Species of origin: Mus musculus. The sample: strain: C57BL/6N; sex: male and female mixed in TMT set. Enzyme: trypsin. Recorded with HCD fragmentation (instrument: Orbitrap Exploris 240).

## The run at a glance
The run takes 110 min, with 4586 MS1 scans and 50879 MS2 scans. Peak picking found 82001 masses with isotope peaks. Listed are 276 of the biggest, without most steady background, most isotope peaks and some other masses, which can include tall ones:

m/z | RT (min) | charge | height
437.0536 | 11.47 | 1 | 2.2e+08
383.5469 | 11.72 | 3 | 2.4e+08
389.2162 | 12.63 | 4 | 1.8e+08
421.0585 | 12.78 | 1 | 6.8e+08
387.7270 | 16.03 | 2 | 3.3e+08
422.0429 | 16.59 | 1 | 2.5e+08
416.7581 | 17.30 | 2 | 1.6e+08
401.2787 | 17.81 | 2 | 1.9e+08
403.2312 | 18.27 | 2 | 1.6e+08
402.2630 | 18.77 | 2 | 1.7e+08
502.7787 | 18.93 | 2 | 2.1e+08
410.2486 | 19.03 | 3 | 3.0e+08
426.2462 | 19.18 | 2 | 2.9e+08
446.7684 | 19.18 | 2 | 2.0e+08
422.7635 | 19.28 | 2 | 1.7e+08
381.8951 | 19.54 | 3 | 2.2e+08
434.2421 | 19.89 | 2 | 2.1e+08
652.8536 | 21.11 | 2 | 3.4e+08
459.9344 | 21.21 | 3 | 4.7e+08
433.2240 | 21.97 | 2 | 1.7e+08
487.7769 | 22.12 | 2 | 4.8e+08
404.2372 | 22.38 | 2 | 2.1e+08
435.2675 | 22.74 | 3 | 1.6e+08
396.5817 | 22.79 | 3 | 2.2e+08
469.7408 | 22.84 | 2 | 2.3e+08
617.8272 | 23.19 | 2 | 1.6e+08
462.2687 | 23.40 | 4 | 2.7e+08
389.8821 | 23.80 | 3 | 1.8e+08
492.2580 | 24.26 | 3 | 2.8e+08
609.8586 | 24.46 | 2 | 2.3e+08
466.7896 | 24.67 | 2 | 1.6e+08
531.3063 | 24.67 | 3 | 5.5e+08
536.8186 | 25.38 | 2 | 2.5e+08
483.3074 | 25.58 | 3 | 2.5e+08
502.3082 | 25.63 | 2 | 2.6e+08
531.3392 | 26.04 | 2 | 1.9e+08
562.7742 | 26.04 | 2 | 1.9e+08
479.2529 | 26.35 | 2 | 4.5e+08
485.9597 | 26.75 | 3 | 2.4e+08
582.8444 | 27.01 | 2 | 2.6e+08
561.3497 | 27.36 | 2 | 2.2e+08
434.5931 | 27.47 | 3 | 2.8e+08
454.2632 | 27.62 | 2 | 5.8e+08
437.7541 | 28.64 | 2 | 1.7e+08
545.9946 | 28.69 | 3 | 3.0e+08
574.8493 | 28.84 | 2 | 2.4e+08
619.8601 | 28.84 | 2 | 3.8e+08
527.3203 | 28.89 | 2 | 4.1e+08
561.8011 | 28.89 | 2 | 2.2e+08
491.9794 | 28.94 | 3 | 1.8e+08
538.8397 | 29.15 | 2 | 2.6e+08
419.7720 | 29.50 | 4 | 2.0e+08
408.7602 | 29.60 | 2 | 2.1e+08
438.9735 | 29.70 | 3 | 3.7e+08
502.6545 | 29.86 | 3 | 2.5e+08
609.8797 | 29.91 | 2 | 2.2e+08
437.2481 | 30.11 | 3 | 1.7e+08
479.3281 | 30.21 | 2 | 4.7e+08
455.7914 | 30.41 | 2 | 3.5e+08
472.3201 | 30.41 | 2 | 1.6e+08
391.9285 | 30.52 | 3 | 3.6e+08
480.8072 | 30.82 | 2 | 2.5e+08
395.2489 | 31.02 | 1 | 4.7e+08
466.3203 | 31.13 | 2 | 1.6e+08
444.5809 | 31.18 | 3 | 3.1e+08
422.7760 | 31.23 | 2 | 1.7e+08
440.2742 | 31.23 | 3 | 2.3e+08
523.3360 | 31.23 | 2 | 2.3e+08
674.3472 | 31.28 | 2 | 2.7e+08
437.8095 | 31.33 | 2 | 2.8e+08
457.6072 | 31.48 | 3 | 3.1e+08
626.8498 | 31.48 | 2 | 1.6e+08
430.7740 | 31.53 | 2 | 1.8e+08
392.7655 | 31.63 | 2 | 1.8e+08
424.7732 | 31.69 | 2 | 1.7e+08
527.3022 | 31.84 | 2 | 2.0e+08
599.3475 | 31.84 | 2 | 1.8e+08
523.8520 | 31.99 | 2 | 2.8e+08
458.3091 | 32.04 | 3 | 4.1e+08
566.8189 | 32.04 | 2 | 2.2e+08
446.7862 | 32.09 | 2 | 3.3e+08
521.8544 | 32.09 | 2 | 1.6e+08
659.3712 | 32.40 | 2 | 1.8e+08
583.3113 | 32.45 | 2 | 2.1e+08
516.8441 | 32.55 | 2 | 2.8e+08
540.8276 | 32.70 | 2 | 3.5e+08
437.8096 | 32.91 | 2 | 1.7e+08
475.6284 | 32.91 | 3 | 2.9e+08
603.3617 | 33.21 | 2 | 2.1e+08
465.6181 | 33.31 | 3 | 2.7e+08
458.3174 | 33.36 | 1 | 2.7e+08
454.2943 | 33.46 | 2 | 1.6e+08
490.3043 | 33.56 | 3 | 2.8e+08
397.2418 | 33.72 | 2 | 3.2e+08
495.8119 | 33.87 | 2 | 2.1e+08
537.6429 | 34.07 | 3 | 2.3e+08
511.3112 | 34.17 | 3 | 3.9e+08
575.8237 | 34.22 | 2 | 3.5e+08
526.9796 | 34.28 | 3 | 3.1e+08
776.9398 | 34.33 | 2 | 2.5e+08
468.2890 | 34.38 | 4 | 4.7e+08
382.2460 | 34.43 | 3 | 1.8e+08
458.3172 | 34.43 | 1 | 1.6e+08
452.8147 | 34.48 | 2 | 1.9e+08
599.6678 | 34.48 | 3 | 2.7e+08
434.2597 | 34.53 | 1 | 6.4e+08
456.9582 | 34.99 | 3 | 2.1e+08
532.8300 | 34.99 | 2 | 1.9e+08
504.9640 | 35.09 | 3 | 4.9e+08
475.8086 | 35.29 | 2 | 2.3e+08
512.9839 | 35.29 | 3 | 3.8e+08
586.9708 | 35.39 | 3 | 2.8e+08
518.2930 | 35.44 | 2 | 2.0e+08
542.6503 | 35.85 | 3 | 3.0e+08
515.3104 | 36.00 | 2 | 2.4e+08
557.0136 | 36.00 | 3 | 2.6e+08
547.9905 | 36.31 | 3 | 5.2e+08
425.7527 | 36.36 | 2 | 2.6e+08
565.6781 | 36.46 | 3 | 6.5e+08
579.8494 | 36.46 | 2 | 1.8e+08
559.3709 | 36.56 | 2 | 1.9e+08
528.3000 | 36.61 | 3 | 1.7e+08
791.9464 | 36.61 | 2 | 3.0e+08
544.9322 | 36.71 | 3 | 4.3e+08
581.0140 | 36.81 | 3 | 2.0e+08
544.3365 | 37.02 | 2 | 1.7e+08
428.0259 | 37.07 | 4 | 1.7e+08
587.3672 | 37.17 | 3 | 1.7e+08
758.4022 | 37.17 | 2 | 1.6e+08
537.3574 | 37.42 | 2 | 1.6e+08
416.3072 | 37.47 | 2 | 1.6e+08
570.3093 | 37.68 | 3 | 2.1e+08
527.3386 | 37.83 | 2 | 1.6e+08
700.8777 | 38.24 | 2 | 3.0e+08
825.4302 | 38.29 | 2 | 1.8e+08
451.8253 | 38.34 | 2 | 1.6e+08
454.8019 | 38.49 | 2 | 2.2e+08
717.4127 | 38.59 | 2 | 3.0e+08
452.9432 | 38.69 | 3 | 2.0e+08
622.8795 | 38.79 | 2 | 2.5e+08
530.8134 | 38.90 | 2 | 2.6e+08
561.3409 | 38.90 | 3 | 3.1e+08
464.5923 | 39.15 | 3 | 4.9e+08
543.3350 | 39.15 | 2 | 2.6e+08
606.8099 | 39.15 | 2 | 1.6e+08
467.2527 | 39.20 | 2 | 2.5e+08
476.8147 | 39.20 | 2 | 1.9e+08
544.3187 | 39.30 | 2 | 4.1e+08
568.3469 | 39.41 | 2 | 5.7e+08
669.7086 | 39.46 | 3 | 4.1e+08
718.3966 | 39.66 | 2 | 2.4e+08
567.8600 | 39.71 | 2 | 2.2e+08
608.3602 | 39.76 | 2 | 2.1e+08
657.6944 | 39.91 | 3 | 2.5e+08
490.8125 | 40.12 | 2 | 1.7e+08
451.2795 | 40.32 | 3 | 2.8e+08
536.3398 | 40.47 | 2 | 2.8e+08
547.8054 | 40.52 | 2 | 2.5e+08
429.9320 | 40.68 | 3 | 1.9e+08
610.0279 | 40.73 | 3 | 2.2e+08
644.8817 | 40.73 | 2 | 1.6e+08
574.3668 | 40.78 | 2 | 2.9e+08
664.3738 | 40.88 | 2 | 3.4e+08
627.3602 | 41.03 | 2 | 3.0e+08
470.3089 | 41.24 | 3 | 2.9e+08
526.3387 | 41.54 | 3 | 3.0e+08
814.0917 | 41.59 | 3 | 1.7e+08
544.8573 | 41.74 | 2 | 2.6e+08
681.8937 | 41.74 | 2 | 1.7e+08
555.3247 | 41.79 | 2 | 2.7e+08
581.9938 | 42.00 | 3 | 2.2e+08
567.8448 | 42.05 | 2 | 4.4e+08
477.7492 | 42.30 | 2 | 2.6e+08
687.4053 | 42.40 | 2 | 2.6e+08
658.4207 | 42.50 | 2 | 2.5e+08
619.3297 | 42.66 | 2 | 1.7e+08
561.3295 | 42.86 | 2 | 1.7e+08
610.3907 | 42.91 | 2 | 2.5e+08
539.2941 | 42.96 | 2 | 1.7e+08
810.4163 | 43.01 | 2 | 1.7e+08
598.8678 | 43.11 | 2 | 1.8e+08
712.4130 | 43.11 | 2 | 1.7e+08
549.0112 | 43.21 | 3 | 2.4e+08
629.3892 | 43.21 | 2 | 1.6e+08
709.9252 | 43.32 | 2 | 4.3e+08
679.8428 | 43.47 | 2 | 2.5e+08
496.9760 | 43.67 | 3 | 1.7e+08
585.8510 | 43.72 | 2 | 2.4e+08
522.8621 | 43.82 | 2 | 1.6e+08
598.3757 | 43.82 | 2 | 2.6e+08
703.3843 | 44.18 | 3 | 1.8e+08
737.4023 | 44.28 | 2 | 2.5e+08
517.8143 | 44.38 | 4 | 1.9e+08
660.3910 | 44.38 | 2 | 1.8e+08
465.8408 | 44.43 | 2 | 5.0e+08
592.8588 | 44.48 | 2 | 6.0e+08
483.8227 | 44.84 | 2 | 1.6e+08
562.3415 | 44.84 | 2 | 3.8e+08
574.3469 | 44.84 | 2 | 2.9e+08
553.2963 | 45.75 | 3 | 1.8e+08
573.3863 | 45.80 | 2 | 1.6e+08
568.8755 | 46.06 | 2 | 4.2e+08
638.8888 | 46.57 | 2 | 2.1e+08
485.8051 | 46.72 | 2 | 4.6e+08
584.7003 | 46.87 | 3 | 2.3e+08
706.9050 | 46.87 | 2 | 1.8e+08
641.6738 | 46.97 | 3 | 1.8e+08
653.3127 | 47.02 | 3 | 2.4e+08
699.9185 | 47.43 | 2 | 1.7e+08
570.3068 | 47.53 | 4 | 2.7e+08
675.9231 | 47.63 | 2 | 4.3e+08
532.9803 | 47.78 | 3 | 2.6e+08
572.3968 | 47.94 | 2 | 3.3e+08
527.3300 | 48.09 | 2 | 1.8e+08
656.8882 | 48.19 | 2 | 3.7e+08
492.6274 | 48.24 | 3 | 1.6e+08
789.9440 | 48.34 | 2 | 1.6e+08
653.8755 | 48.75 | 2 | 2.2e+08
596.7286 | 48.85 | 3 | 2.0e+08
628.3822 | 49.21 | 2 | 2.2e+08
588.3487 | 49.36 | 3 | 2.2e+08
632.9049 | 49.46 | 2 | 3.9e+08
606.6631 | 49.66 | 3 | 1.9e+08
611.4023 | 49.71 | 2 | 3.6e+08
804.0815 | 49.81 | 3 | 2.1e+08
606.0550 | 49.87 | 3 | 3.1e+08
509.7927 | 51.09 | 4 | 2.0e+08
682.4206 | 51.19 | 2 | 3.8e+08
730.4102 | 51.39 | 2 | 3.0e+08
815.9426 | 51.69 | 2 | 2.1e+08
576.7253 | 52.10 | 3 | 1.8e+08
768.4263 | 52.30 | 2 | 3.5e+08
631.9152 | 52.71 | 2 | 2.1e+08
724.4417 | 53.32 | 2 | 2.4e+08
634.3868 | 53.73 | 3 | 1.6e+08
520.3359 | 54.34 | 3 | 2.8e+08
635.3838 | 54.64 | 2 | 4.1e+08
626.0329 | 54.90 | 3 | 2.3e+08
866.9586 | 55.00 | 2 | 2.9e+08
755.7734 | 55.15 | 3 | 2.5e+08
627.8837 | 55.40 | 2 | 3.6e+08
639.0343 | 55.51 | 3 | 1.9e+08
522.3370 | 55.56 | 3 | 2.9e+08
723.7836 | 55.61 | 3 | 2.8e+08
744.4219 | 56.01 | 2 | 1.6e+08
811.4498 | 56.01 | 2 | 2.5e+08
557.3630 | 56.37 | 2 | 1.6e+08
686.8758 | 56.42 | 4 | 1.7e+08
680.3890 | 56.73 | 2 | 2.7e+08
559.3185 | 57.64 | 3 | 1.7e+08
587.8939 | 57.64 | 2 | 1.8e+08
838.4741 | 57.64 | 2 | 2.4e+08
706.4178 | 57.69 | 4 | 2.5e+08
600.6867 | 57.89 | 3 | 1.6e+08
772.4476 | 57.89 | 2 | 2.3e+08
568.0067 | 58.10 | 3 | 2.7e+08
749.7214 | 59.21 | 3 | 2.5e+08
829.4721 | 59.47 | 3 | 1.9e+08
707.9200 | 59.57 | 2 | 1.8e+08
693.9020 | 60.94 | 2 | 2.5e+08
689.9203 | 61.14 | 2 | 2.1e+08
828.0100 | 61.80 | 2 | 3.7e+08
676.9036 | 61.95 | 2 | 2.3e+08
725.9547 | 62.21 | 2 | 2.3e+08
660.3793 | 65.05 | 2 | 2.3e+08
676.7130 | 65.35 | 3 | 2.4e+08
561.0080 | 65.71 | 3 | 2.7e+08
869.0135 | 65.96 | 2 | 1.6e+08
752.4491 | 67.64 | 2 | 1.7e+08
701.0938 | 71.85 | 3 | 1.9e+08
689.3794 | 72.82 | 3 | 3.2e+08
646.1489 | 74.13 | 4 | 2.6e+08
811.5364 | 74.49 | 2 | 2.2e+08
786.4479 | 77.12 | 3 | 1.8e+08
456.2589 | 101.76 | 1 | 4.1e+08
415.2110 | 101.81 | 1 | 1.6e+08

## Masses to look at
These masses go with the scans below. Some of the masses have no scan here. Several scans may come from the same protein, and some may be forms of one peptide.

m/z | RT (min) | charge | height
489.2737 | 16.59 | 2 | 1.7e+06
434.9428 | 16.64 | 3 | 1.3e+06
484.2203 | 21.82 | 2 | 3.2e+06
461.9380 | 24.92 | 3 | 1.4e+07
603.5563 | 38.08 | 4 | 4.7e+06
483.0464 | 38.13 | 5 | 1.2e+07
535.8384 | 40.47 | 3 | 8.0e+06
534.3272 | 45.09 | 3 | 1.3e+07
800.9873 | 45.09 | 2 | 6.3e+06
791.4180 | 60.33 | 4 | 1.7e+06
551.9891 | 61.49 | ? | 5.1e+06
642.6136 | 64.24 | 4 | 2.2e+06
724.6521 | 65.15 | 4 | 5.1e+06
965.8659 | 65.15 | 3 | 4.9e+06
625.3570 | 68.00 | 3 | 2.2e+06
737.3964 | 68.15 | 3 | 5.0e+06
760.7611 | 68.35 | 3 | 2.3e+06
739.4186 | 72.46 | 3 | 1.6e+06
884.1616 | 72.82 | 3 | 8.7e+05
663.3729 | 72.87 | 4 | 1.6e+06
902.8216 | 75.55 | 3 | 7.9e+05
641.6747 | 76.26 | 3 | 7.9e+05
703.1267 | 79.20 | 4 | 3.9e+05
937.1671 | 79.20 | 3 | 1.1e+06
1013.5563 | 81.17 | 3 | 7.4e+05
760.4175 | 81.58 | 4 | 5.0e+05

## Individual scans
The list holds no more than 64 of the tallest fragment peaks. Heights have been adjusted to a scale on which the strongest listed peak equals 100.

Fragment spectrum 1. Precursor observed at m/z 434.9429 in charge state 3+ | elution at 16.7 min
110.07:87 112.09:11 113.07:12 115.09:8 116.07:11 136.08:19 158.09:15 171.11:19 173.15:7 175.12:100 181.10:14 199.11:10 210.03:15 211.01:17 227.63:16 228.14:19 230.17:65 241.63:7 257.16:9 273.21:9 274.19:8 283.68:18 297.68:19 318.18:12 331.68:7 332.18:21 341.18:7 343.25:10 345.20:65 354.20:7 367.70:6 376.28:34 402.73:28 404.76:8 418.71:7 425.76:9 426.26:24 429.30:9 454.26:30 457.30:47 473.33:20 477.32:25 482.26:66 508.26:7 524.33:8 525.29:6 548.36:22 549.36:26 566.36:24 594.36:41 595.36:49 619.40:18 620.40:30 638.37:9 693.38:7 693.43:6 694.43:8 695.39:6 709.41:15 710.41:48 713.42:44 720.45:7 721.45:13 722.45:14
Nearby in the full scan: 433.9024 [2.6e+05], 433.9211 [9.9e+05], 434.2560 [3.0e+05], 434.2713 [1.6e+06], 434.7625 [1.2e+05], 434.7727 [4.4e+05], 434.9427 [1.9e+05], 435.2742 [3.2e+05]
Best candidate: no reliable match

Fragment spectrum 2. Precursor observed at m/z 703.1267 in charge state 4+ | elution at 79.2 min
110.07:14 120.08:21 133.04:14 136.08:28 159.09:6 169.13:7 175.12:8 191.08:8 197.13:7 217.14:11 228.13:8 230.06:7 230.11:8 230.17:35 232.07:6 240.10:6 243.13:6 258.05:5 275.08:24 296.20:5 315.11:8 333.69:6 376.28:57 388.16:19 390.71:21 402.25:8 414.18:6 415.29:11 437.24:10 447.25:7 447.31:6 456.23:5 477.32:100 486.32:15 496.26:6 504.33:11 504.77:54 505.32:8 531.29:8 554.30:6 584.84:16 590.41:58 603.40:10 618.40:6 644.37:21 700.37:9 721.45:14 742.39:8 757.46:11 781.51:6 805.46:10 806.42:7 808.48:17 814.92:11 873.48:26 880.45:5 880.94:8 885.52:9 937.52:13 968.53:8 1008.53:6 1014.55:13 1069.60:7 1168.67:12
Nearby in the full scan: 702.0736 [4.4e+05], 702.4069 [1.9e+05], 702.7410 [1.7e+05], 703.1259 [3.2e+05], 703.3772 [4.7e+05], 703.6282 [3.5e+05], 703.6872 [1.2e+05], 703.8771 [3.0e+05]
Best candidate: C(cam)NLAGK(tmt)PVVC(cam)ATQMLESMITK(tmt), 0.99
Annotation:
mz,ion
133.04,a1
169.13,internal PV-28
197.13,internal PV
228.13,internal NL
230.11,internal TQ
230.17,cleaved tag
232.07,internal C(cam)A
243.13,internal LE
258.05,b2-17
275.08,b2
296.20,internal PVV
376.28,y1
388.16,b3
415.29,internal GK(tmt)
437.24,b6^2
456.23,internal PVVC(cam)
477.32,y2
486.32,internal AGK(tmt)
584.84,b9^2
590.41,y3
700.37,b11^2
721.45,y4
806.42,b13-17^2
808.48,y5
814.92,b13^2
873.48,b6
880.45,b14^2
880.94,b14^2 13C
937.52,y6
1069.60,b8
1168.67,b9

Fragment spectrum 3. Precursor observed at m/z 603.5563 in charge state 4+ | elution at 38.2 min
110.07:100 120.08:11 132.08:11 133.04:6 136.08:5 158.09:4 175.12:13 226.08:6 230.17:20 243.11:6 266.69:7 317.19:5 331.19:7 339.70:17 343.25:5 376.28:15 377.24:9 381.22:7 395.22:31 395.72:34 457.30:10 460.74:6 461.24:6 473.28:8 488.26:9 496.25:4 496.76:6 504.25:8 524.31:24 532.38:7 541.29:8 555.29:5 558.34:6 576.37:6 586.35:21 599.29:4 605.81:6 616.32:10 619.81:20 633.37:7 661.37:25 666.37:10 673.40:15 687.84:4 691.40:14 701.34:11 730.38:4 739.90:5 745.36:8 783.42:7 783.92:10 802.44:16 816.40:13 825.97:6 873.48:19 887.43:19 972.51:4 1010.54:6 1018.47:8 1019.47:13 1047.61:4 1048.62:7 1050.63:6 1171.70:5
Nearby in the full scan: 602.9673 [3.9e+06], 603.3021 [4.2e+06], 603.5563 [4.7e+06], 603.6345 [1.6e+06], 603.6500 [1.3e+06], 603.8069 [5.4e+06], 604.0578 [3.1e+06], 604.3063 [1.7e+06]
Best candidate: (tmt)-LNFSHGSHEYHAESIANIR, 0.99
Annotation:
mz,ion
110.07,imm. H
120.08,imm. F
136.08,imm. Y
158.09,y1-17
175.12,y1
230.17,cleaved tag
343.25,b1
457.30,b2
473.28,y4
555.29,b8^2
576.37,a3
586.35,b3-18
619.81,b9^2
673.40,y6
691.40,b4
701.34,b10^2
802.44,y7
873.48,y8
972.51,b7
1010.54,y9
Likely co-fragmented peptide: (tmt)-FFHQMAAEQGQAGR [z=3] - y5 488.26, b2 524.31, y6 616.32, b3 661.37, y7 745.36, y8 816.40, y9 887.43, y10 1018.47

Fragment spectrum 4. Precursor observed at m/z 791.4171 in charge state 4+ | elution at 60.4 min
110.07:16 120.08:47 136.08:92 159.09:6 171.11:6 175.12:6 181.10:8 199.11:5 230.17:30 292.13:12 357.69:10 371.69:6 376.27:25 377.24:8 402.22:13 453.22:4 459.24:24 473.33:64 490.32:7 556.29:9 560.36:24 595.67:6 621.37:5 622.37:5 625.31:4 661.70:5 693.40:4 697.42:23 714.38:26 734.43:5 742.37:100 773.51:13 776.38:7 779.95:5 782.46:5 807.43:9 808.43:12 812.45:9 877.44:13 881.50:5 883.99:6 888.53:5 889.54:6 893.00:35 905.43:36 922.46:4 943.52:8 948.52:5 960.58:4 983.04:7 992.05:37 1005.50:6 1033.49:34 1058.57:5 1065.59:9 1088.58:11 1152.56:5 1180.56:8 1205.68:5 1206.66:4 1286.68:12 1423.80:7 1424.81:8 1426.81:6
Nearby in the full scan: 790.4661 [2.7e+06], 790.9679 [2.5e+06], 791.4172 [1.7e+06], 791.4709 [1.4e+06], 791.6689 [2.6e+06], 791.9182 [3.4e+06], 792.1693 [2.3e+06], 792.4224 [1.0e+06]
Best candidate: (tmt)-GDGPWYQFPTPEK(tmt)EFIDHSPK(tmt), 0.99
Annotation:
mz,ion
110.07,imm. H
120.08,imm. F
136.08,imm. Y
159.09,imm. W
171.11,internal PT-28
181.10,internal PT-18
199.11,internal PT
230.17,cleaved tag
292.13,internal YQ
376.27,y1
402.22,b2
459.24,b3
473.33,y2
556.29,b4
560.36,y3
595.67,y11^3
661.70,y13^3
697.42,y4
714.38,a5
742.37,b5
779.95,y9^2
782.46,internal PTPEK(tmt)
812.45,y5
877.44,a6
883.99,y11-18^2
893.00,y11^2
905.43,b6
943.52,y12^2
983.04,y13-18^2
992.05,y13^2
1005.50,a7
1033.49,b7
1065.59,y14^2
1152.56,a8
1180.56,b8

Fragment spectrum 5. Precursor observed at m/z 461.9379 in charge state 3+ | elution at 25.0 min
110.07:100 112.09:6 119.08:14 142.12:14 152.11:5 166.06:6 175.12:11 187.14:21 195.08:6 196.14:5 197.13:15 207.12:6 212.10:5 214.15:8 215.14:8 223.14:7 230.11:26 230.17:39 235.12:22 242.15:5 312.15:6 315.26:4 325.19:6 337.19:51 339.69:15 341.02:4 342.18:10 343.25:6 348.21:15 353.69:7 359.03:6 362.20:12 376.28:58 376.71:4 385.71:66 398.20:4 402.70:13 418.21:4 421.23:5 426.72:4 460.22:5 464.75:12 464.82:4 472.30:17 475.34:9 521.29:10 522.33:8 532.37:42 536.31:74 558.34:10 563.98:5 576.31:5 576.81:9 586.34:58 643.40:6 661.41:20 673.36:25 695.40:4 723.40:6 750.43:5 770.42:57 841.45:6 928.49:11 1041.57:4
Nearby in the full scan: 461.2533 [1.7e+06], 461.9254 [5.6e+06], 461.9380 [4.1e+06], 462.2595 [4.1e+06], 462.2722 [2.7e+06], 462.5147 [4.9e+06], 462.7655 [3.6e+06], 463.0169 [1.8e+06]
Best candidate: (tmt)-IENHEGVK(tmt), 0.99
Annotation:
mz,ion
110.07,imm. H
230.17,cleaved tag
315.26,a1
343.25,b1
353.69,b4-17^2
362.20,b4^2
376.28,y1
418.21,b5-17^2
426.72,b5^2
472.30,b2
475.34,y2
532.37,y3
558.34,a3
586.34,b3
643.40,y4-18
661.41,y4
695.40,a4
723.40,b4

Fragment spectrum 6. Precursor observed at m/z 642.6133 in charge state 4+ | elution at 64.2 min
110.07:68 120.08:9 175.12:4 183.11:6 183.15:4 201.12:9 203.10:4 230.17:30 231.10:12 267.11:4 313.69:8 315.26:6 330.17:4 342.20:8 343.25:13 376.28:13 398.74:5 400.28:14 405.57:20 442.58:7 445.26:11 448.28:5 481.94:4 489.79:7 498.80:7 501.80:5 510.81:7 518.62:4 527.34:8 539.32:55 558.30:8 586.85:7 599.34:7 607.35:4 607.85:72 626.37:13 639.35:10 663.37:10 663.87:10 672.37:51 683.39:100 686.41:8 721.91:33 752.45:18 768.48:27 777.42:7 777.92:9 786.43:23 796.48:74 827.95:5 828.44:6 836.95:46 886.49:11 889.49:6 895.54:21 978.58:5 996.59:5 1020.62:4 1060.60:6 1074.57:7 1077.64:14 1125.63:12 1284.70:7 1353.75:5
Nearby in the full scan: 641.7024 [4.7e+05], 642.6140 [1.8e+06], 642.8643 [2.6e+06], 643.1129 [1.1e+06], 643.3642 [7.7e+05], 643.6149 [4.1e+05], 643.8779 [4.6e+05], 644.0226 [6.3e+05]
Best candidate: (tmt)-IGPEGLVTEVEHGGFLGNRK(tmt), 0.99
Annotation:
mz,ion
110.07,imm. H
120.08,imm. F
183.11,internal VT-18
201.12,internal VT
203.10,internal TE-28
230.17,cleaved tag
231.10,internal TE
267.11,internal EH
315.26,a1
330.17,internal VTE
343.25,b1
376.28,y1
400.28,b2
405.57,y9^3
510.81,y7^2
539.32,y8^2
558.30,y13^3
599.34,y9-17^2
607.85,y9^2
626.37,b4
663.37,y10-18^2
663.87,y10-18^2 13C
672.37,y10^2
683.39,b5
686.41,y4-17
721.91,y11^2
768.48,a6
777.42,y12-18^2
777.92,y12-17^2
786.43,y12^2
796.48,b6
827.95,y13-18^2
828.44,y13-17^2
836.95,y13^2
886.49,y14^2
895.54,b7
978.58,b8-18
996.59,b8
1020.62,y7
1060.60,y8-17
1077.64,y8
1125.63,b9
1353.75,b11

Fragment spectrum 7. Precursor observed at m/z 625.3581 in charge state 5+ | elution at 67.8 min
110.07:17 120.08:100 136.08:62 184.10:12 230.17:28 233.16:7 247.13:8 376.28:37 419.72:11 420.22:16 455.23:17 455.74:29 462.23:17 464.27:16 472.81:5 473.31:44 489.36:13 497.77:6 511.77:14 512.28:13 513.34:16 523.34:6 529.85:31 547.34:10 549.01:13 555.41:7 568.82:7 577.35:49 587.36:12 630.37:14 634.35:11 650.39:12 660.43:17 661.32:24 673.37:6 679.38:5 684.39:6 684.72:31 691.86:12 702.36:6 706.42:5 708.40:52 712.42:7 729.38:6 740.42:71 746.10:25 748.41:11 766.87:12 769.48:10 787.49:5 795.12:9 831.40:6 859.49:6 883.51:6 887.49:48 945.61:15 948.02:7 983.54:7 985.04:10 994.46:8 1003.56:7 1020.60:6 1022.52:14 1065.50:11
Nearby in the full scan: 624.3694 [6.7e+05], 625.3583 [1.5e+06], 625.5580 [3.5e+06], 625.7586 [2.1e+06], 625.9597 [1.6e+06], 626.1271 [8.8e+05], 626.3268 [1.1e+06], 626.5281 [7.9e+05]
Best candidate: (tmt)-FSLYFLAYEDK(tmt)NDIPK(tmt)DK(tmt), 0.99
Annotation:
mz,ion
120.08,imm. F
136.08,imm. Y
230.17,cleaved tag
376.28,y1
464.27,b2
473.31,y4^2
529.85,y5^2
549.01,y8^3
577.35,b3
630.37,y10^3
684.72,y11^3
702.36,internal DK(tmt)ND
708.40,y12^3
712.42,a4
740.42,b4
746.10,y13^3
795.12,y14^3
859.49,a5
887.49,b5
945.61,y4

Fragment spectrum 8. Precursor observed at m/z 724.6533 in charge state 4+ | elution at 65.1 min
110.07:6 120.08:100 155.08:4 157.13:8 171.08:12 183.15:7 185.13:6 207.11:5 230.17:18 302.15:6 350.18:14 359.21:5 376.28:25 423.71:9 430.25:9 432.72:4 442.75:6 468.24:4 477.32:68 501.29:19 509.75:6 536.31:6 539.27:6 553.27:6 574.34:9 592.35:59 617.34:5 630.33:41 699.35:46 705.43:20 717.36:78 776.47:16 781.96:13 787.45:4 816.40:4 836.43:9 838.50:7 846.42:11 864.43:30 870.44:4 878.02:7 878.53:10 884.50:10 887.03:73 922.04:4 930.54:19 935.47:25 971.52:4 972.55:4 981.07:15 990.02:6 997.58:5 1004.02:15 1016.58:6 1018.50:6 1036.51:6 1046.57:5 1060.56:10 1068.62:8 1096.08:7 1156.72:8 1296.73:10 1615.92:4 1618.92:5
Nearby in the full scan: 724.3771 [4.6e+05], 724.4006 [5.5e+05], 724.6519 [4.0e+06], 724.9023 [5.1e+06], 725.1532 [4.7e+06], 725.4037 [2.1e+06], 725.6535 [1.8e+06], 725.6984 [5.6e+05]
Best candidate: (tmt)-EAAESFATSPLSYRPVAIALDTK(tmt), 0.99
Annotation:
mz,ion
120.08,imm. F
157.13,internal AI-28
185.13,internal AI
230.17,cleaved tag
359.21,b1
376.28,y1
430.25,b2
477.32,y2
501.29,b3
574.34,y3-18
592.35,y3
617.34,y21^4
630.33,b4
699.35,b5-18
705.43,y4
717.36,b5
776.47,y5
781.96,y12^2
836.43,a6
838.50,y13^2
846.42,b6-18
864.43,b6
870.44,b14^2
878.02,y14-18^2
878.53,y14-18^2 13C
887.03,y14^2
922.04,y15-17^2
930.54,y15^2
935.47,b7
972.55,y16-17^2
981.07,y16^2
1004.02,b17^2
1016.58,y17^2
1018.50,b8-18
1036.51,b8
1060.56,b18^2
1096.08,b19^2
1156.72,y9

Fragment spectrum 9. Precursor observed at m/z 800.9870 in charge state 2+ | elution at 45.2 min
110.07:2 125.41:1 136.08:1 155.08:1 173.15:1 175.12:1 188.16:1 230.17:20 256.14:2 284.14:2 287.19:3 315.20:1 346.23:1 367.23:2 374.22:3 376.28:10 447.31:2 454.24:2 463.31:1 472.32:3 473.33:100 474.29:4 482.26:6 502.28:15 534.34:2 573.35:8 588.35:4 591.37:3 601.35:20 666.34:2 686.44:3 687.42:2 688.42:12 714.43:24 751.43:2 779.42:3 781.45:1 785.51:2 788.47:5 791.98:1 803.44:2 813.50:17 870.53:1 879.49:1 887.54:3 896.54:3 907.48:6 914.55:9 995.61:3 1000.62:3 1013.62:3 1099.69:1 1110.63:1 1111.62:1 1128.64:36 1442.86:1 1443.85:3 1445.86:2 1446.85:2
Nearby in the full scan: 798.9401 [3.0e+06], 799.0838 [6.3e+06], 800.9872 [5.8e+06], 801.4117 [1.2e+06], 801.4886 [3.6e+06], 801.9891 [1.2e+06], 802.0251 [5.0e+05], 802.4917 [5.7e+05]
Best candidate: (tmt)-GSQVLVTVDPK(tmt), 0.99
Annotation:
mz,ion
230.17,cleaved tag
287.19,b1
346.23,a2
374.22,b2
376.28,y1
473.33,y2
474.29,a3
502.28,b3
573.35,a4
588.35,y3
601.35,b4
686.44,a5
687.42,y4
714.43,b5
785.51,a6
788.47,y5
791.98,precursor-18^2
813.50,b6
887.54,y6
896.54,b7-18
914.55,b7
995.61,b8-18
1000.62,y7
1013.62,b8
1099.69,y8
1110.63,b9-18
1111.62,b9-17
1128.64,b9
Likely co-fragmented peptide: (tmt)-HDPSLQPWSASYDPGSAK(tmt) [z=3] - y2 447.31, b2 482.26, y3 534.34, y4 591.37, b4 666.34, y5 688.42, b5 779.42, y6 803.44, b6 907.48

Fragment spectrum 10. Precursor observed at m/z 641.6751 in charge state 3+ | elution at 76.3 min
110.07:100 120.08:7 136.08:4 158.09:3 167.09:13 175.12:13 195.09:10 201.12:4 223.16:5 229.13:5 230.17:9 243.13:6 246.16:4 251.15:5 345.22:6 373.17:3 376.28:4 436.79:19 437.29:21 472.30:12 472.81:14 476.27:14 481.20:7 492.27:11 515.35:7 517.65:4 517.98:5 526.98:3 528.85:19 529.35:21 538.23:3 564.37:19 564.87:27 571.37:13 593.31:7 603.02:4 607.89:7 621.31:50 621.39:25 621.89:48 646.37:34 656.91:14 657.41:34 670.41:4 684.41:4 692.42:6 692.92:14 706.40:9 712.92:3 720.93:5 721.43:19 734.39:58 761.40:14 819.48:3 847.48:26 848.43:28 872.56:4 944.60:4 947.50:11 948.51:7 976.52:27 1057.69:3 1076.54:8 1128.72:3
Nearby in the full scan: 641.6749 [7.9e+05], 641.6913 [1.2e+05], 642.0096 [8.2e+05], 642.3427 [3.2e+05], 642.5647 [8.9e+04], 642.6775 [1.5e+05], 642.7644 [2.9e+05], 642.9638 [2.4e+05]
Best candidate: (tmt)-FDEILEVSDGIMVAR, 0.99
Annotation:
mz,ion
120.08,imm. F
158.09,y1-17
175.12,y1
229.13,y2-17
230.17,cleaved tag
246.16,y2
345.22,y3
373.17,internal SDGI
476.27,y4
492.27,b2
593.31,a3
621.31,b3
646.37,y6
706.40,a4
734.39,b4
761.40,y7
819.48,a5
847.48,b5
848.43,y8
947.50,y9
976.52,b6
1076.54,y10

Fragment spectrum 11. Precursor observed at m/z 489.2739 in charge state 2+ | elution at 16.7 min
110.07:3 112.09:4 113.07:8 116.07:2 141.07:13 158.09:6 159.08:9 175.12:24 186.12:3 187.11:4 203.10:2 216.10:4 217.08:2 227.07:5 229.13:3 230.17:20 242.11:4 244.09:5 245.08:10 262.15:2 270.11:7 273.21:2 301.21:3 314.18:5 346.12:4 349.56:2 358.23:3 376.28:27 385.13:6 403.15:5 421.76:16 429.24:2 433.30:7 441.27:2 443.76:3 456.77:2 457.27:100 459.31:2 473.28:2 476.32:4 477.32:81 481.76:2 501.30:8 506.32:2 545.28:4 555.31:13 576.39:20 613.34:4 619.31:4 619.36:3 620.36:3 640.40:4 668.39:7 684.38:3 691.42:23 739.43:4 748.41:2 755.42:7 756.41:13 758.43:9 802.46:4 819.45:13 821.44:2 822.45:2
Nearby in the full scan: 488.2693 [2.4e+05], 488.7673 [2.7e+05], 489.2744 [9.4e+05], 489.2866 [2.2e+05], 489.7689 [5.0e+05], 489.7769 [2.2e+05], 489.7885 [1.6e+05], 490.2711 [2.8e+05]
Best candidate: (tmt)-AGM(ox)NIAR, 0.90
Annotation:
mz,ion
112.09,imm. R-17
158.09,y1-17
175.12,y1
229.13,y2-17
230.17,cleaved tag
273.21,a1
301.21,b1
358.23,b2
441.27,b3-64
457.27,precursor-64^2
473.28,y4
555.31,b4-64
613.34,y6-64
619.31,b4
668.39,b5-64
739.43,b6-64

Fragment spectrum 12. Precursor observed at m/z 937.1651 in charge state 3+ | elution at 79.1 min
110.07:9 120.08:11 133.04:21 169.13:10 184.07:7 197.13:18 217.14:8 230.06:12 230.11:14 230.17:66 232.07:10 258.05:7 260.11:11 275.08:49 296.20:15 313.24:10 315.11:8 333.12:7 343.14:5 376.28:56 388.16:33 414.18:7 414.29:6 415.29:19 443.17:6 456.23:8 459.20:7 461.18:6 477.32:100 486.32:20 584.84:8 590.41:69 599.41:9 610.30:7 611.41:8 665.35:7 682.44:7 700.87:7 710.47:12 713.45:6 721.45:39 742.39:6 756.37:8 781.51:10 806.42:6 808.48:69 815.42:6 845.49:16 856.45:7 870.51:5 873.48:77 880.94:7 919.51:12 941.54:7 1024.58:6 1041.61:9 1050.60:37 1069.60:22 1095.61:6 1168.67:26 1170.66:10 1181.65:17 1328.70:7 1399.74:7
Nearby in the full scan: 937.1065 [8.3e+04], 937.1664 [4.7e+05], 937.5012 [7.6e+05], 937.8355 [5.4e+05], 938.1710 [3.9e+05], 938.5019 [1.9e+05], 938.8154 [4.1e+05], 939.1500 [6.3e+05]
Same neutral mass as scan 2, at another charge and at about the same time. The peaks in common include that scan's b8, b9, b9^2, y1, y2, y3, y4 and y5.
Best candidate: C(cam)NLAGK(tmt)PVVC(cam)ATQMLESMITK(tmt), 0.99
Annotation:
mz,ion
133.04,a1
169.13,internal PV-28
197.13,internal PV
230.11,internal TQ
230.17,cleaved tag
232.07,internal C(cam)A
258.05,b2-17
260.11,internal VC(cam)
275.08,b2
296.20,internal PVV
315.11,internal C(cam)AT-18
333.12,internal C(cam)AT
376.28,y1
388.16,b3
415.29,internal GK(tmt)
456.23,internal PVVC(cam)
459.20,b4
461.18,internal C(cam)ATQ
477.32,y2
486.32,internal AGK(tmt)
584.84,b9^2
590.41,y3
599.41,internal LAGK(tmt)
611.41,internal GK(tmt)PV
721.45,y4
806.42,b13-17^2
808.48,y5
845.49,a6
856.45,b6-17
873.48,b6
919.51,y6-18
1041.61,a8
1050.60,y7
1069.60,b8
1168.67,b9
1181.65,y8
1328.70,b10
1399.74,b11

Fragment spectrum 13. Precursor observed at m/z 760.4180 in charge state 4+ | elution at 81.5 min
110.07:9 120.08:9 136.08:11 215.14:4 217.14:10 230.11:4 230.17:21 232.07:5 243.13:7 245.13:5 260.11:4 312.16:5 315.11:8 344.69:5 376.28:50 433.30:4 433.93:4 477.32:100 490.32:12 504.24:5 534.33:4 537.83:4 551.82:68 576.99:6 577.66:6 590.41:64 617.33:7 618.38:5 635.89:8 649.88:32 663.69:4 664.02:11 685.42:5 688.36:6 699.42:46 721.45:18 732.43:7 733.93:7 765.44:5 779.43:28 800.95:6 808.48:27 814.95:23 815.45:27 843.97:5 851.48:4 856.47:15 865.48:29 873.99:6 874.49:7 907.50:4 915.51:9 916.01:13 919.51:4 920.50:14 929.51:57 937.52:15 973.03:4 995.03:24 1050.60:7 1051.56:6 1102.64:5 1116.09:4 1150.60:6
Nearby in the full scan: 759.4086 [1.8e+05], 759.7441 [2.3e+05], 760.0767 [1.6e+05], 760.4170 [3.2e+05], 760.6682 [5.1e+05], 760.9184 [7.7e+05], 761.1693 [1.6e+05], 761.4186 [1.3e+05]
Compared with scan 2, this peptide measures about 229.17 Da heavier. The peaks in common include scan 2's y1, y2, y3, y4, y5 and y6. Shifted by that mass, divided by the ion's charge: scan 2's b2 to 504.24, b3 to 617.33, b6 to 1102.64, b6^2 to 551.82, b9^2 to 699.42.
Best candidate: (tmt)-C(cam)NLAGK(tmt)PVVC(cam)ATQMLESMITK(tmt), 0.99
Annotation:
mz,ion
215.14,internal IT
217.14,internal ML-28
230.11,internal TQ
230.17,cleaved tag
232.07,internal C(cam)A
243.13,internal LE
245.13,internal ML
260.11,internal VC(cam)
376.28,y1
477.32,y2
504.24,b2
551.82,b6^2
590.41,y3
617.33,b3
649.88,b8^2
688.36,b4
699.42,b9^2
721.45,y4
779.43,b10^2
808.48,y5
814.95,b11^2
815.45,b11^2 13C
856.47,b12-18^2
865.48,b12^2
919.51,y6-18
929.51,b13^2
937.52,y6
995.03,b14^2
1050.60,y7
1051.56,b15^2
1102.64,b6
1116.09,b16^2
1150.60,b17-18^2

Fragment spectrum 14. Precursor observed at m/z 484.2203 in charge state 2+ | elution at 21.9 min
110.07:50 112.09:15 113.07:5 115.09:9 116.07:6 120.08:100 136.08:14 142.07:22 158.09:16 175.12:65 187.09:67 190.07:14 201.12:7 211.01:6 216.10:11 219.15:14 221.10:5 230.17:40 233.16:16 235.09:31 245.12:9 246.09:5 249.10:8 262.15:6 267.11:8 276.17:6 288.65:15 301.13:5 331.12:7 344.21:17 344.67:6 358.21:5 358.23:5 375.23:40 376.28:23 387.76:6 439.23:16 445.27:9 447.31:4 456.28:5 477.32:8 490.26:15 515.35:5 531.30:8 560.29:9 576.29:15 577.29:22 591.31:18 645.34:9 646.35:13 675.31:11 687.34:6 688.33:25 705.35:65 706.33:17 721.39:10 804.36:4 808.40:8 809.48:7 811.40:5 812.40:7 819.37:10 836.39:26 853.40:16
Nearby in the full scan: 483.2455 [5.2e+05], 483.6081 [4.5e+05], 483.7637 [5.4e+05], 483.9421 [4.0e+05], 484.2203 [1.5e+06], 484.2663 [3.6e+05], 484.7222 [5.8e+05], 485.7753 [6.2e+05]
Best candidate: unknown

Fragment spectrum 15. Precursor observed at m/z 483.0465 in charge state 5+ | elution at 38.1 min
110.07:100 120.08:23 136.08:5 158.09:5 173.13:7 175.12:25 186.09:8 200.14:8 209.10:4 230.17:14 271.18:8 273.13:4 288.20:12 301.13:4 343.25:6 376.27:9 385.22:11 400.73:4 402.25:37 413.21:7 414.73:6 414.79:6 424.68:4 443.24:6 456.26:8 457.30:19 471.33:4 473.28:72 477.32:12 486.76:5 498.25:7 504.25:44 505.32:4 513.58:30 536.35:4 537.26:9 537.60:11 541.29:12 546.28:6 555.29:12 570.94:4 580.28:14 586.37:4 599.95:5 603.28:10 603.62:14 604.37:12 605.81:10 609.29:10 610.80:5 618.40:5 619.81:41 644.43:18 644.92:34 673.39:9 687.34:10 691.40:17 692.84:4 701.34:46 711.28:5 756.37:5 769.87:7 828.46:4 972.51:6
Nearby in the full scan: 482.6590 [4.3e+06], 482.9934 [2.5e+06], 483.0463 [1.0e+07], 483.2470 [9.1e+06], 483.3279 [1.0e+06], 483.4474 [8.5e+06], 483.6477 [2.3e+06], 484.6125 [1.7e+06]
The same neutral mass as scan 3, in a different charge state and at about the same time. Recurring here: that scan's b4, b7, b8^2, b9^2, b10^2, y1, y4 and y6.
Best candidate: (tmt)-LNFSHGSHEYHAESIANIR, 0.99
Annotation:
mz,ion
110.07,imm. H
120.08,imm. F
136.08,imm. Y
158.09,y1-17
175.12,y1
186.09,internal AN
209.10,internal HA
230.17,cleaved tag
271.18,y2-17
273.13,internal YH-28
288.20,y2
301.13,internal YH
343.25,b1
385.22,y3-17
402.25,y3
414.73,b5^2
443.24,b6^2
456.26,y4-17
457.30,b2
473.28,y4
486.76,b7^2
513.58,b11^3
537.26,b12^3
537.60,b12^3 13C
546.28,b8-18^2
555.29,b8^2
580.28,b13^3
586.37,y5
603.28,y16^3
603.62,y16^3 13C
604.37,b3
609.29,b14^3
610.80,b9-18^2
619.81,b9^2
673.39,y6
691.40,b4
701.34,b10^2
769.87,b11^2
828.46,b5
972.51,b7

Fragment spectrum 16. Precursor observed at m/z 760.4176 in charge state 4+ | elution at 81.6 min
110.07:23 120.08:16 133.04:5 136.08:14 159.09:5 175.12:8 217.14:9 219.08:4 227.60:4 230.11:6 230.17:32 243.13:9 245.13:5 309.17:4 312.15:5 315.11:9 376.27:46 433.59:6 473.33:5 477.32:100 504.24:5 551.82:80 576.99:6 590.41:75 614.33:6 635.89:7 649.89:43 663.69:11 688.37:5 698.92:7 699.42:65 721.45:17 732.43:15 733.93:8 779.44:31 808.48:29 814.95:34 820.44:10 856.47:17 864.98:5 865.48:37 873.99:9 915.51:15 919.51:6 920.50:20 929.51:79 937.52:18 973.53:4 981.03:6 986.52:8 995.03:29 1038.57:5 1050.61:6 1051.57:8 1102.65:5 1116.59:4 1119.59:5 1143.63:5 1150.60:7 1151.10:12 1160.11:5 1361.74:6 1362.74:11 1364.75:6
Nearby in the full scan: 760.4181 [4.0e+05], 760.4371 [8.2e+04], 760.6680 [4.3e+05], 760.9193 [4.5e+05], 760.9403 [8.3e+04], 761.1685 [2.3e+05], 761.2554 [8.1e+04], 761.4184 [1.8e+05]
The same precursor as scan 13 and at about the same time. Shared peaks include scan 13's b15^2, y1, y2, y3, y4, y5, y6 and y7.
Best candidate: (tmt)-C(cam)NLAGK(tmt)PVVC(cam)ATQMLESMITK(tmt), 0.99
Annotation:
mz,ion
133.04,imm. C(cam)
217.14,internal ML-28
219.08,internal SM
230.11,internal TQ
230.17,cleaved tag
243.13,internal LE
245.13,internal ML
376.27,y1
477.32,y2
504.24,b2
551.82,b6^2
590.41,y3
649.89,b8^2
688.37,b4
699.42,b9^2
721.45,y4
779.44,b10^2
808.48,y5
814.95,b11^2
856.47,b12-18^2
865.48,b12^2
919.51,y6-18
920.50,y6-17
929.51,b13^2
937.52,y6
986.52,b14-17^2
995.03,b14^2
1050.61,y7
1051.57,b15^2
1102.65,b6
1150.60,b17-18^2
1151.10,b17-17^2

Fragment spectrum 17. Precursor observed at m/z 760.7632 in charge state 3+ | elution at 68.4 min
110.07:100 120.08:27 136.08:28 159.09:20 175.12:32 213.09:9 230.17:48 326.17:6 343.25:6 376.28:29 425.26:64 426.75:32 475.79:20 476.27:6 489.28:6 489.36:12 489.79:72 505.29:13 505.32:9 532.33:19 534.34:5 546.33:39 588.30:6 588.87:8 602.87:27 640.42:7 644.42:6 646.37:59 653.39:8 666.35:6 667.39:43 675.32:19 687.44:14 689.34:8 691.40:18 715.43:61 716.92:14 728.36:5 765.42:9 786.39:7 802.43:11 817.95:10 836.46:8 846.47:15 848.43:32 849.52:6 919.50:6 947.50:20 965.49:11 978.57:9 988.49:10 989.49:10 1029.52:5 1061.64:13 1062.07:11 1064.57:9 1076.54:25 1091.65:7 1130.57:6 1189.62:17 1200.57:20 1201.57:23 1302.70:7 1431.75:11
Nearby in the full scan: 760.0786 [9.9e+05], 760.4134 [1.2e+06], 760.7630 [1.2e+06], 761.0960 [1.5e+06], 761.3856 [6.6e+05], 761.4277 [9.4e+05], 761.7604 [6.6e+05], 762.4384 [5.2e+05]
Compared with scan 10, this peptide measures about 357.26 Da heavier. The peaks in common include that scan's y1, y4, y6, y8, y9 and y10. Shifted by that mass: scan 10's b2 to 849.52 (b3 here), b3 to 978.57 (b4 here), b4 to 1091.65 (b5 here).
Best candidate: (tmt)-K(tmt)FDEILEVSDGIMVAR, 0.99
Annotation:
mz,ion
120.08,imm. F
175.12,y1
230.17,cleaved tag
425.26,b3^2
476.27,y4
489.79,b4^2
546.33,b5^2
602.87,b6^2
646.37,y6
667.39,b7^2
716.92,b8^2
817.95,b10^2
846.47,b11^2
848.43,y8
849.52,b3
947.50,y9
978.57,b4
1076.54,y10
1091.65,b5
1189.62,y11
1302.70,y12
1431.75,y13
Likely co-fragmented peptide: (tmt)-AGFPIHLLPDIAEPGSMAGR [z=3] - y7 675.32, b5 715.43, y10 988.49, y12 1200.57

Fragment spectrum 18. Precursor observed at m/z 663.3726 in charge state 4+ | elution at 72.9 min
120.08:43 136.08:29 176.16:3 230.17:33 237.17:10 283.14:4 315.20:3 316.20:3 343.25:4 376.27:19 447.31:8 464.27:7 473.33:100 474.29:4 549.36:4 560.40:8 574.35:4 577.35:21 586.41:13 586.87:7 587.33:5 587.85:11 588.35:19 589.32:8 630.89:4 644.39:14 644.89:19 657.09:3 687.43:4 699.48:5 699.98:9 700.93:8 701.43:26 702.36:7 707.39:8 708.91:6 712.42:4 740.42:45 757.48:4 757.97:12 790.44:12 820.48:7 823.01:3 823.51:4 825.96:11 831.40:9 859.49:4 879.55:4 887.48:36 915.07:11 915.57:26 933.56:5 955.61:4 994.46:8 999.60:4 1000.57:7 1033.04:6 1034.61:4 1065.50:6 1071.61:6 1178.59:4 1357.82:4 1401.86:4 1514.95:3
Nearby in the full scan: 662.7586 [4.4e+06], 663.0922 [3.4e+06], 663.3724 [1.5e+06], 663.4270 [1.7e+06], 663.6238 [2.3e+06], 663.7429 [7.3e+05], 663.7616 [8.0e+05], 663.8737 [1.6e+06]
Relative to scan 7, the neutral mass is about 472.29 Da lighter. The peaks in common include scan 7's b2, b3, b4, b5 and y1. Shifted by that mass, divided by the ion's charge: scan 7's y4 to 473.33 (y2 here), y4^2 to 237.17 (y2^2 here).
Best candidate: (tmt)-FSLYFLAYEDK(tmt)NDIPK(tmt), 0.99
Annotation:
mz,ion
120.08,imm. F
136.08,imm. Y
230.17,cleaved tag
237.17,y2^2
376.27,y1
464.27,b2
473.33,y2
549.36,a3
577.35,b3
586.41,y3
586.87,y6^2
587.33,internal DK(tmt)N
644.39,y7^2
644.89,y7^2 13C
701.43,y4
702.36,internal DK(tmt)ND
708.91,y8^2
712.42,a4
740.42,b4
790.44,y9^2
825.96,y10^2
859.49,a5
887.48,b5
1000.57,b6
1033.04,b13^2
1071.61,b7

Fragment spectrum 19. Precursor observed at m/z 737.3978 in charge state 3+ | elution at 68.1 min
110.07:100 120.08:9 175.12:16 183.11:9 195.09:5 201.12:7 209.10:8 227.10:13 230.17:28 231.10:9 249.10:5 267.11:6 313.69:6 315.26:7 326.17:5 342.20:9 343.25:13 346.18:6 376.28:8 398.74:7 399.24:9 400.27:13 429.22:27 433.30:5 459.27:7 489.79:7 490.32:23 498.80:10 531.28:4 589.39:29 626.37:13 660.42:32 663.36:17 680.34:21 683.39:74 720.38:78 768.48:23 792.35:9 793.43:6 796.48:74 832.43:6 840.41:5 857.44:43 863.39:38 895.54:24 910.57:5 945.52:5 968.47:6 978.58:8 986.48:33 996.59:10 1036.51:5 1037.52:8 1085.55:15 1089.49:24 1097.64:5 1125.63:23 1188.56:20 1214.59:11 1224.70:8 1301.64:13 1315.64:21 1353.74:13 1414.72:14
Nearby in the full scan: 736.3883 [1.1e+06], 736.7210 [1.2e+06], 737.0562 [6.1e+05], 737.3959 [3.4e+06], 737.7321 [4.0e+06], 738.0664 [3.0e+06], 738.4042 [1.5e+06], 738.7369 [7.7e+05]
Compared with scan 6, this peptide measures about 357.25 Da lighter. The peaks in common include scan 6's b2, b4, b5, b6, b7, b8, b9 and b11. Shifted by that mass, divided by the ion's charge: scan 6's y7 to 663.36 (y6 here), y8 to 720.38 (y7 here), y9^2 to 429.22 (y8^2 here).
Best candidate: (tmt)-IGPEGLVTEVEHGGFLGNR, 0.99
Annotation:
mz,ion
110.07,imm. H
120.08,imm. F
175.12,y1
183.11,internal VT-18
195.09,internal HG
201.12,internal VT
227.10,internal PE
230.17,cleaved tag
231.10,internal TE
249.10,internal EH-18
267.11,internal EH
315.26,a1
343.25,b1
346.18,y3
400.27,b2
429.22,y8^2
459.27,y4
626.37,b4
663.36,y6
683.39,b5
720.38,y7
768.48,a6
796.48,b6
840.41,y8-17
857.44,y8
895.54,b7
968.47,y9-18
978.58,b8-18
986.48,y9
996.59,b8
1085.55,y10
1097.64,a9
1125.63,b9
1214.59,y11
1224.70,b10
1315.64,y12
1353.74,b11
1414.72,y13

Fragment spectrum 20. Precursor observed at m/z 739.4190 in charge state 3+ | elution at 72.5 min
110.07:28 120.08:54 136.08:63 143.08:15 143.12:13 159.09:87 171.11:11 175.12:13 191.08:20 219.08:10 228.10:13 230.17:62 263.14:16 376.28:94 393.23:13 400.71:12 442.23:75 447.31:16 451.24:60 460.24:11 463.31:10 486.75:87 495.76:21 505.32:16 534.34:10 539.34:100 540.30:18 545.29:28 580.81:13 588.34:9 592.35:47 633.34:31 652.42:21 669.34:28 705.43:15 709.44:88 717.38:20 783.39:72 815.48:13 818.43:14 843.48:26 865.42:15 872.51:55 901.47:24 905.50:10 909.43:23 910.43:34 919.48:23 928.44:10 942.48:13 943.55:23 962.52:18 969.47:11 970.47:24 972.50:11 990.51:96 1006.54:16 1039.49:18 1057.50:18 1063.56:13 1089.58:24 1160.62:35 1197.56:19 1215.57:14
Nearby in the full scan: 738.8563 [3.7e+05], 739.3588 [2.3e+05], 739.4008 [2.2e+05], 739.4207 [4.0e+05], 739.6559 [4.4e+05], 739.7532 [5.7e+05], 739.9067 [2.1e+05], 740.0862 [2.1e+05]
Best candidate: (tmt)-LMNETTAVALAYGIYK(tmt), 0.99
Annotation:
mz,ion
136.08,imm. Y
230.17,cleaved tag
376.28,y1
539.34,y2
588.34,b3
652.42,y3
709.44,y4
717.38,b4
818.43,b5
872.51,y5
901.47,b6-18
919.48,b6
943.55,y6
962.52,a7
972.50,b7-18
990.51,b7
1089.58,b8
1160.62,b9

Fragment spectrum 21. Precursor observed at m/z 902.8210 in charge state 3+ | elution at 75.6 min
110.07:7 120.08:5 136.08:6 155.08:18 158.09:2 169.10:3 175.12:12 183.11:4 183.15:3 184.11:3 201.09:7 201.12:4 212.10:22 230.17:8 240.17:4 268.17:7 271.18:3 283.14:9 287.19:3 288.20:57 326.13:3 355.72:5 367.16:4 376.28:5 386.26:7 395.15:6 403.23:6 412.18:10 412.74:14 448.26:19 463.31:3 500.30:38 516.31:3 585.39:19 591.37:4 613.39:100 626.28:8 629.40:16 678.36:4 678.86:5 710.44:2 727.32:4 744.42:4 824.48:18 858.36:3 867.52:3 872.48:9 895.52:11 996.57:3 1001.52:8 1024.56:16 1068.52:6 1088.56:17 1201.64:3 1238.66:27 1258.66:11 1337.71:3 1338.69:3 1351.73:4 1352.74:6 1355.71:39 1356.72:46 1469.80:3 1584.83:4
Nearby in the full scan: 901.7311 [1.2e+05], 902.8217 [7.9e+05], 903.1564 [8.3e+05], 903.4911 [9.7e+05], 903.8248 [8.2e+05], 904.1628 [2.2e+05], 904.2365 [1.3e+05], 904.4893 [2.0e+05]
Best candidate: (tmt)-GVNLPNAEVDLPGLSEQDLLDLR, 0.99
Annotation:
mz,ion
155.08,internal PG
158.09,y1-17
175.12,y1
183.11,internal LS-18
184.11,internal PN-28
201.09,internal AE
201.12,internal LS
212.10,internal PN
230.17,cleaved tag
268.17,internal LPG
271.18,y2-17
283.14,internal PNA
287.19,b1
288.20,y2
386.26,b2
403.23,y3
412.18,internal PNAE
500.30,b3
516.31,y4
585.39,a4
613.39,b4
626.28,internal PNAEVD
629.40,y5
678.36,y12^2
678.86,y12^2 13C
710.44,b5
744.42,y6
824.48,b6
867.52,a7
872.48,y7
895.52,b7
996.57,a8
1001.52,y8
1024.56,b8
1088.56,y9
1201.64,y10
1238.66,b10
1258.66,y11
1337.71,y12-18
1338.69,y12-17
1351.73,b11
1352.74,b11 13C
1355.71,y12
1356.72,y12 13C

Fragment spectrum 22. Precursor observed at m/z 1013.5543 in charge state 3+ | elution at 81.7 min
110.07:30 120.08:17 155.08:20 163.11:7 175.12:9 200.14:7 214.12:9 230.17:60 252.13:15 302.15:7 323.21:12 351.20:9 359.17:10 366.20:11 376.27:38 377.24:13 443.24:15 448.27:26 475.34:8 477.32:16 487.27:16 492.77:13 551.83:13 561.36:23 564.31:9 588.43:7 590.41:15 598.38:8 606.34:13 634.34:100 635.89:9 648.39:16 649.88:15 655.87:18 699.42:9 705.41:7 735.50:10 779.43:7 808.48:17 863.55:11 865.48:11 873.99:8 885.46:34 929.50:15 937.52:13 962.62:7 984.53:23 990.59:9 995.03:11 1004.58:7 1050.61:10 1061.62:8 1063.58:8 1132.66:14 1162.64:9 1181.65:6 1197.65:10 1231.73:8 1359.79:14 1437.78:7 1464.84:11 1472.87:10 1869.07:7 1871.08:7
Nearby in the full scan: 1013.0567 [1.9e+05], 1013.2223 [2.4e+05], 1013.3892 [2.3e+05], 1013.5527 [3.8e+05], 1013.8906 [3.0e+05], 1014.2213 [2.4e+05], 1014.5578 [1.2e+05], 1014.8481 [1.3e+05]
The same neutral mass as scan 16, in a different charge state and at about the same time. The peaks in common include scan 16's b13^2, b14^2, y1, y2, y3, y5, y6 and y7.
Best candidate: (tmt)-C(cam)NLAGK(tmt)PVVC(cam)ATQMLESMITK(tmt), 0.99
Annotation:
mz,ion
230.17,cleaved tag
376.27,y1
477.32,y2
551.83,b6^2
590.41,y3
649.88,b8^2
699.42,b9^2
779.43,b10^2
808.48,y5
865.48,b12^2
929.50,b13^2
937.52,y6
995.03,b14^2
1050.61,y7
1181.65,y8

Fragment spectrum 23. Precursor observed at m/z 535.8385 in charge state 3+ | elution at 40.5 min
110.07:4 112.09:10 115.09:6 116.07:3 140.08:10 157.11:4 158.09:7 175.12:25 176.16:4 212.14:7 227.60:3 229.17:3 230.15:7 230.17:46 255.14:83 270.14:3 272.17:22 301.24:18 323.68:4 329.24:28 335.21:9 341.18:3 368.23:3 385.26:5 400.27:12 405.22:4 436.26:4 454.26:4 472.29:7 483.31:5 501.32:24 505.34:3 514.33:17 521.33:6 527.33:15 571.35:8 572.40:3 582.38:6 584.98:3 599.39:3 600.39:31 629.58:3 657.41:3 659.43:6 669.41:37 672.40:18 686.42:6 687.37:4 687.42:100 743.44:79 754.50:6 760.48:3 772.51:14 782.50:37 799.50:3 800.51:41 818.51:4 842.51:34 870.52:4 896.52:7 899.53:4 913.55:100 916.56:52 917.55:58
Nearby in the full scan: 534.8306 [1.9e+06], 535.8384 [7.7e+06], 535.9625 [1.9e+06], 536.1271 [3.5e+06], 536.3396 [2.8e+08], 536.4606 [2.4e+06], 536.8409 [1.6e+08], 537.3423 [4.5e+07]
Best candidate: not identified
Several fragments fit a peptide of similar m/z: (tmt)-VATVSLPR [z=2] - y1 175.12, y2 272.17, y3 385.26, b2 400.27, y4 472.29, b3 501.32, y5 571.35, b4 600.39, y6 672.40, b5 687.42, y7 743.44, b6 800.51

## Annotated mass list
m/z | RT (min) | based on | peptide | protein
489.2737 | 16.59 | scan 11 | (tmt)-AGM(ox)NIAR | Pklr
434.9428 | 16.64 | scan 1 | unassigned | -
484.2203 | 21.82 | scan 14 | unassigned | -
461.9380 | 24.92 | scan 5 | (tmt)-IENHEGVK(tmt) | Pklr
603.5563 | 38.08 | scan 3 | (tmt)-LNFSHGSHEYHAESIANIR | Pklr
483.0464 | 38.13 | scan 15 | (tmt)-LNFSHGSHEYHAESIANIR | Pklr
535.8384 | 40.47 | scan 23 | unassigned | -
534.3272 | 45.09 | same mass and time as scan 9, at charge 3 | (tmt)-GSQVLVTVDPK(tmt) | Pklr
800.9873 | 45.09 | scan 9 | (tmt)-GSQVLVTVDPK(tmt) | Pklr
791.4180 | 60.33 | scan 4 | (tmt)-GDGPWYQFPTPEK(tmt)EFIDHSPK(tmt) | Ndufb5
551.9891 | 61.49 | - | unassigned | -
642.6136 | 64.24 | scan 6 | (tmt)-IGPEGLVTEVEHGGFLGNRK(tmt) | Pklr
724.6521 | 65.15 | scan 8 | (tmt)-EAAESFATSPLSYRPVAIALDTK(tmt) | Pklr
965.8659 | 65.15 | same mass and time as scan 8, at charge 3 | (tmt)-EAAESFATSPLSYRPVAIALDTK(tmt) | Pklr
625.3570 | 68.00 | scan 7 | (tmt)-FSLYFLAYEDK(tmt)NDIPK(tmt)DK(tmt) | Glo1
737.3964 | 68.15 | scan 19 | (tmt)-IGPEGLVTEVEHGGFLGNR | Pklr
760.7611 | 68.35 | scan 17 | (tmt)-K(tmt)FDEILEVSDGIMVAR | a variant or close relative of Pklr
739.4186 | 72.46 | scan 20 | (tmt)-LMNETTAVALAYGIYK(tmt) | Hspa4 (or a close relative)
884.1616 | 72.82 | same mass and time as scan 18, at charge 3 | (tmt)-FSLYFLAYEDK(tmt)NDIPK(tmt) | Glo1
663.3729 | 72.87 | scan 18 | (tmt)-FSLYFLAYEDK(tmt)NDIPK(tmt) | Glo1
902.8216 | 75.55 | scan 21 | (tmt)-GVNLPNAEVDLPGLSEQDLLDLR | Pklr
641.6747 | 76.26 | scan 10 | (tmt)-FDEILEVSDGIMVAR | a variant or close relative of Pklr
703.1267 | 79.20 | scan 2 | C(cam)NLAGK(tmt)PVVC(cam)ATQMLESMITK(tmt) | Pklr
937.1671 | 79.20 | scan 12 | C(cam)NLAGK(tmt)PVVC(cam)ATQMLESMITK(tmt) | Pklr
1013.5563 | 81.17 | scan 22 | (tmt)-C(cam)NLAGK(tmt)PVVC(cam)ATQMLESMITK(tmt) | Pklr
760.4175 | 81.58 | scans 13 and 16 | (tmt)-C(cam)NLAGK(tmt)PVVC(cam)ATQMLESMITK(tmt) | Pklr

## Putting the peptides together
- Scans 2, 3, 5, 6, 8, 9, 10, 11, 12, 13, 15, 16, 17, 19, 21 and 22: 11 peptides of Pyruvate kinase PKLR (Pklr, P53657) or of its close relatives.
- Scans 7 and 18: 2 peptides of Lactoylglutathione lyase (Glo1, Q9CPU0). These scans cover residues 68-85 of its 184 residues.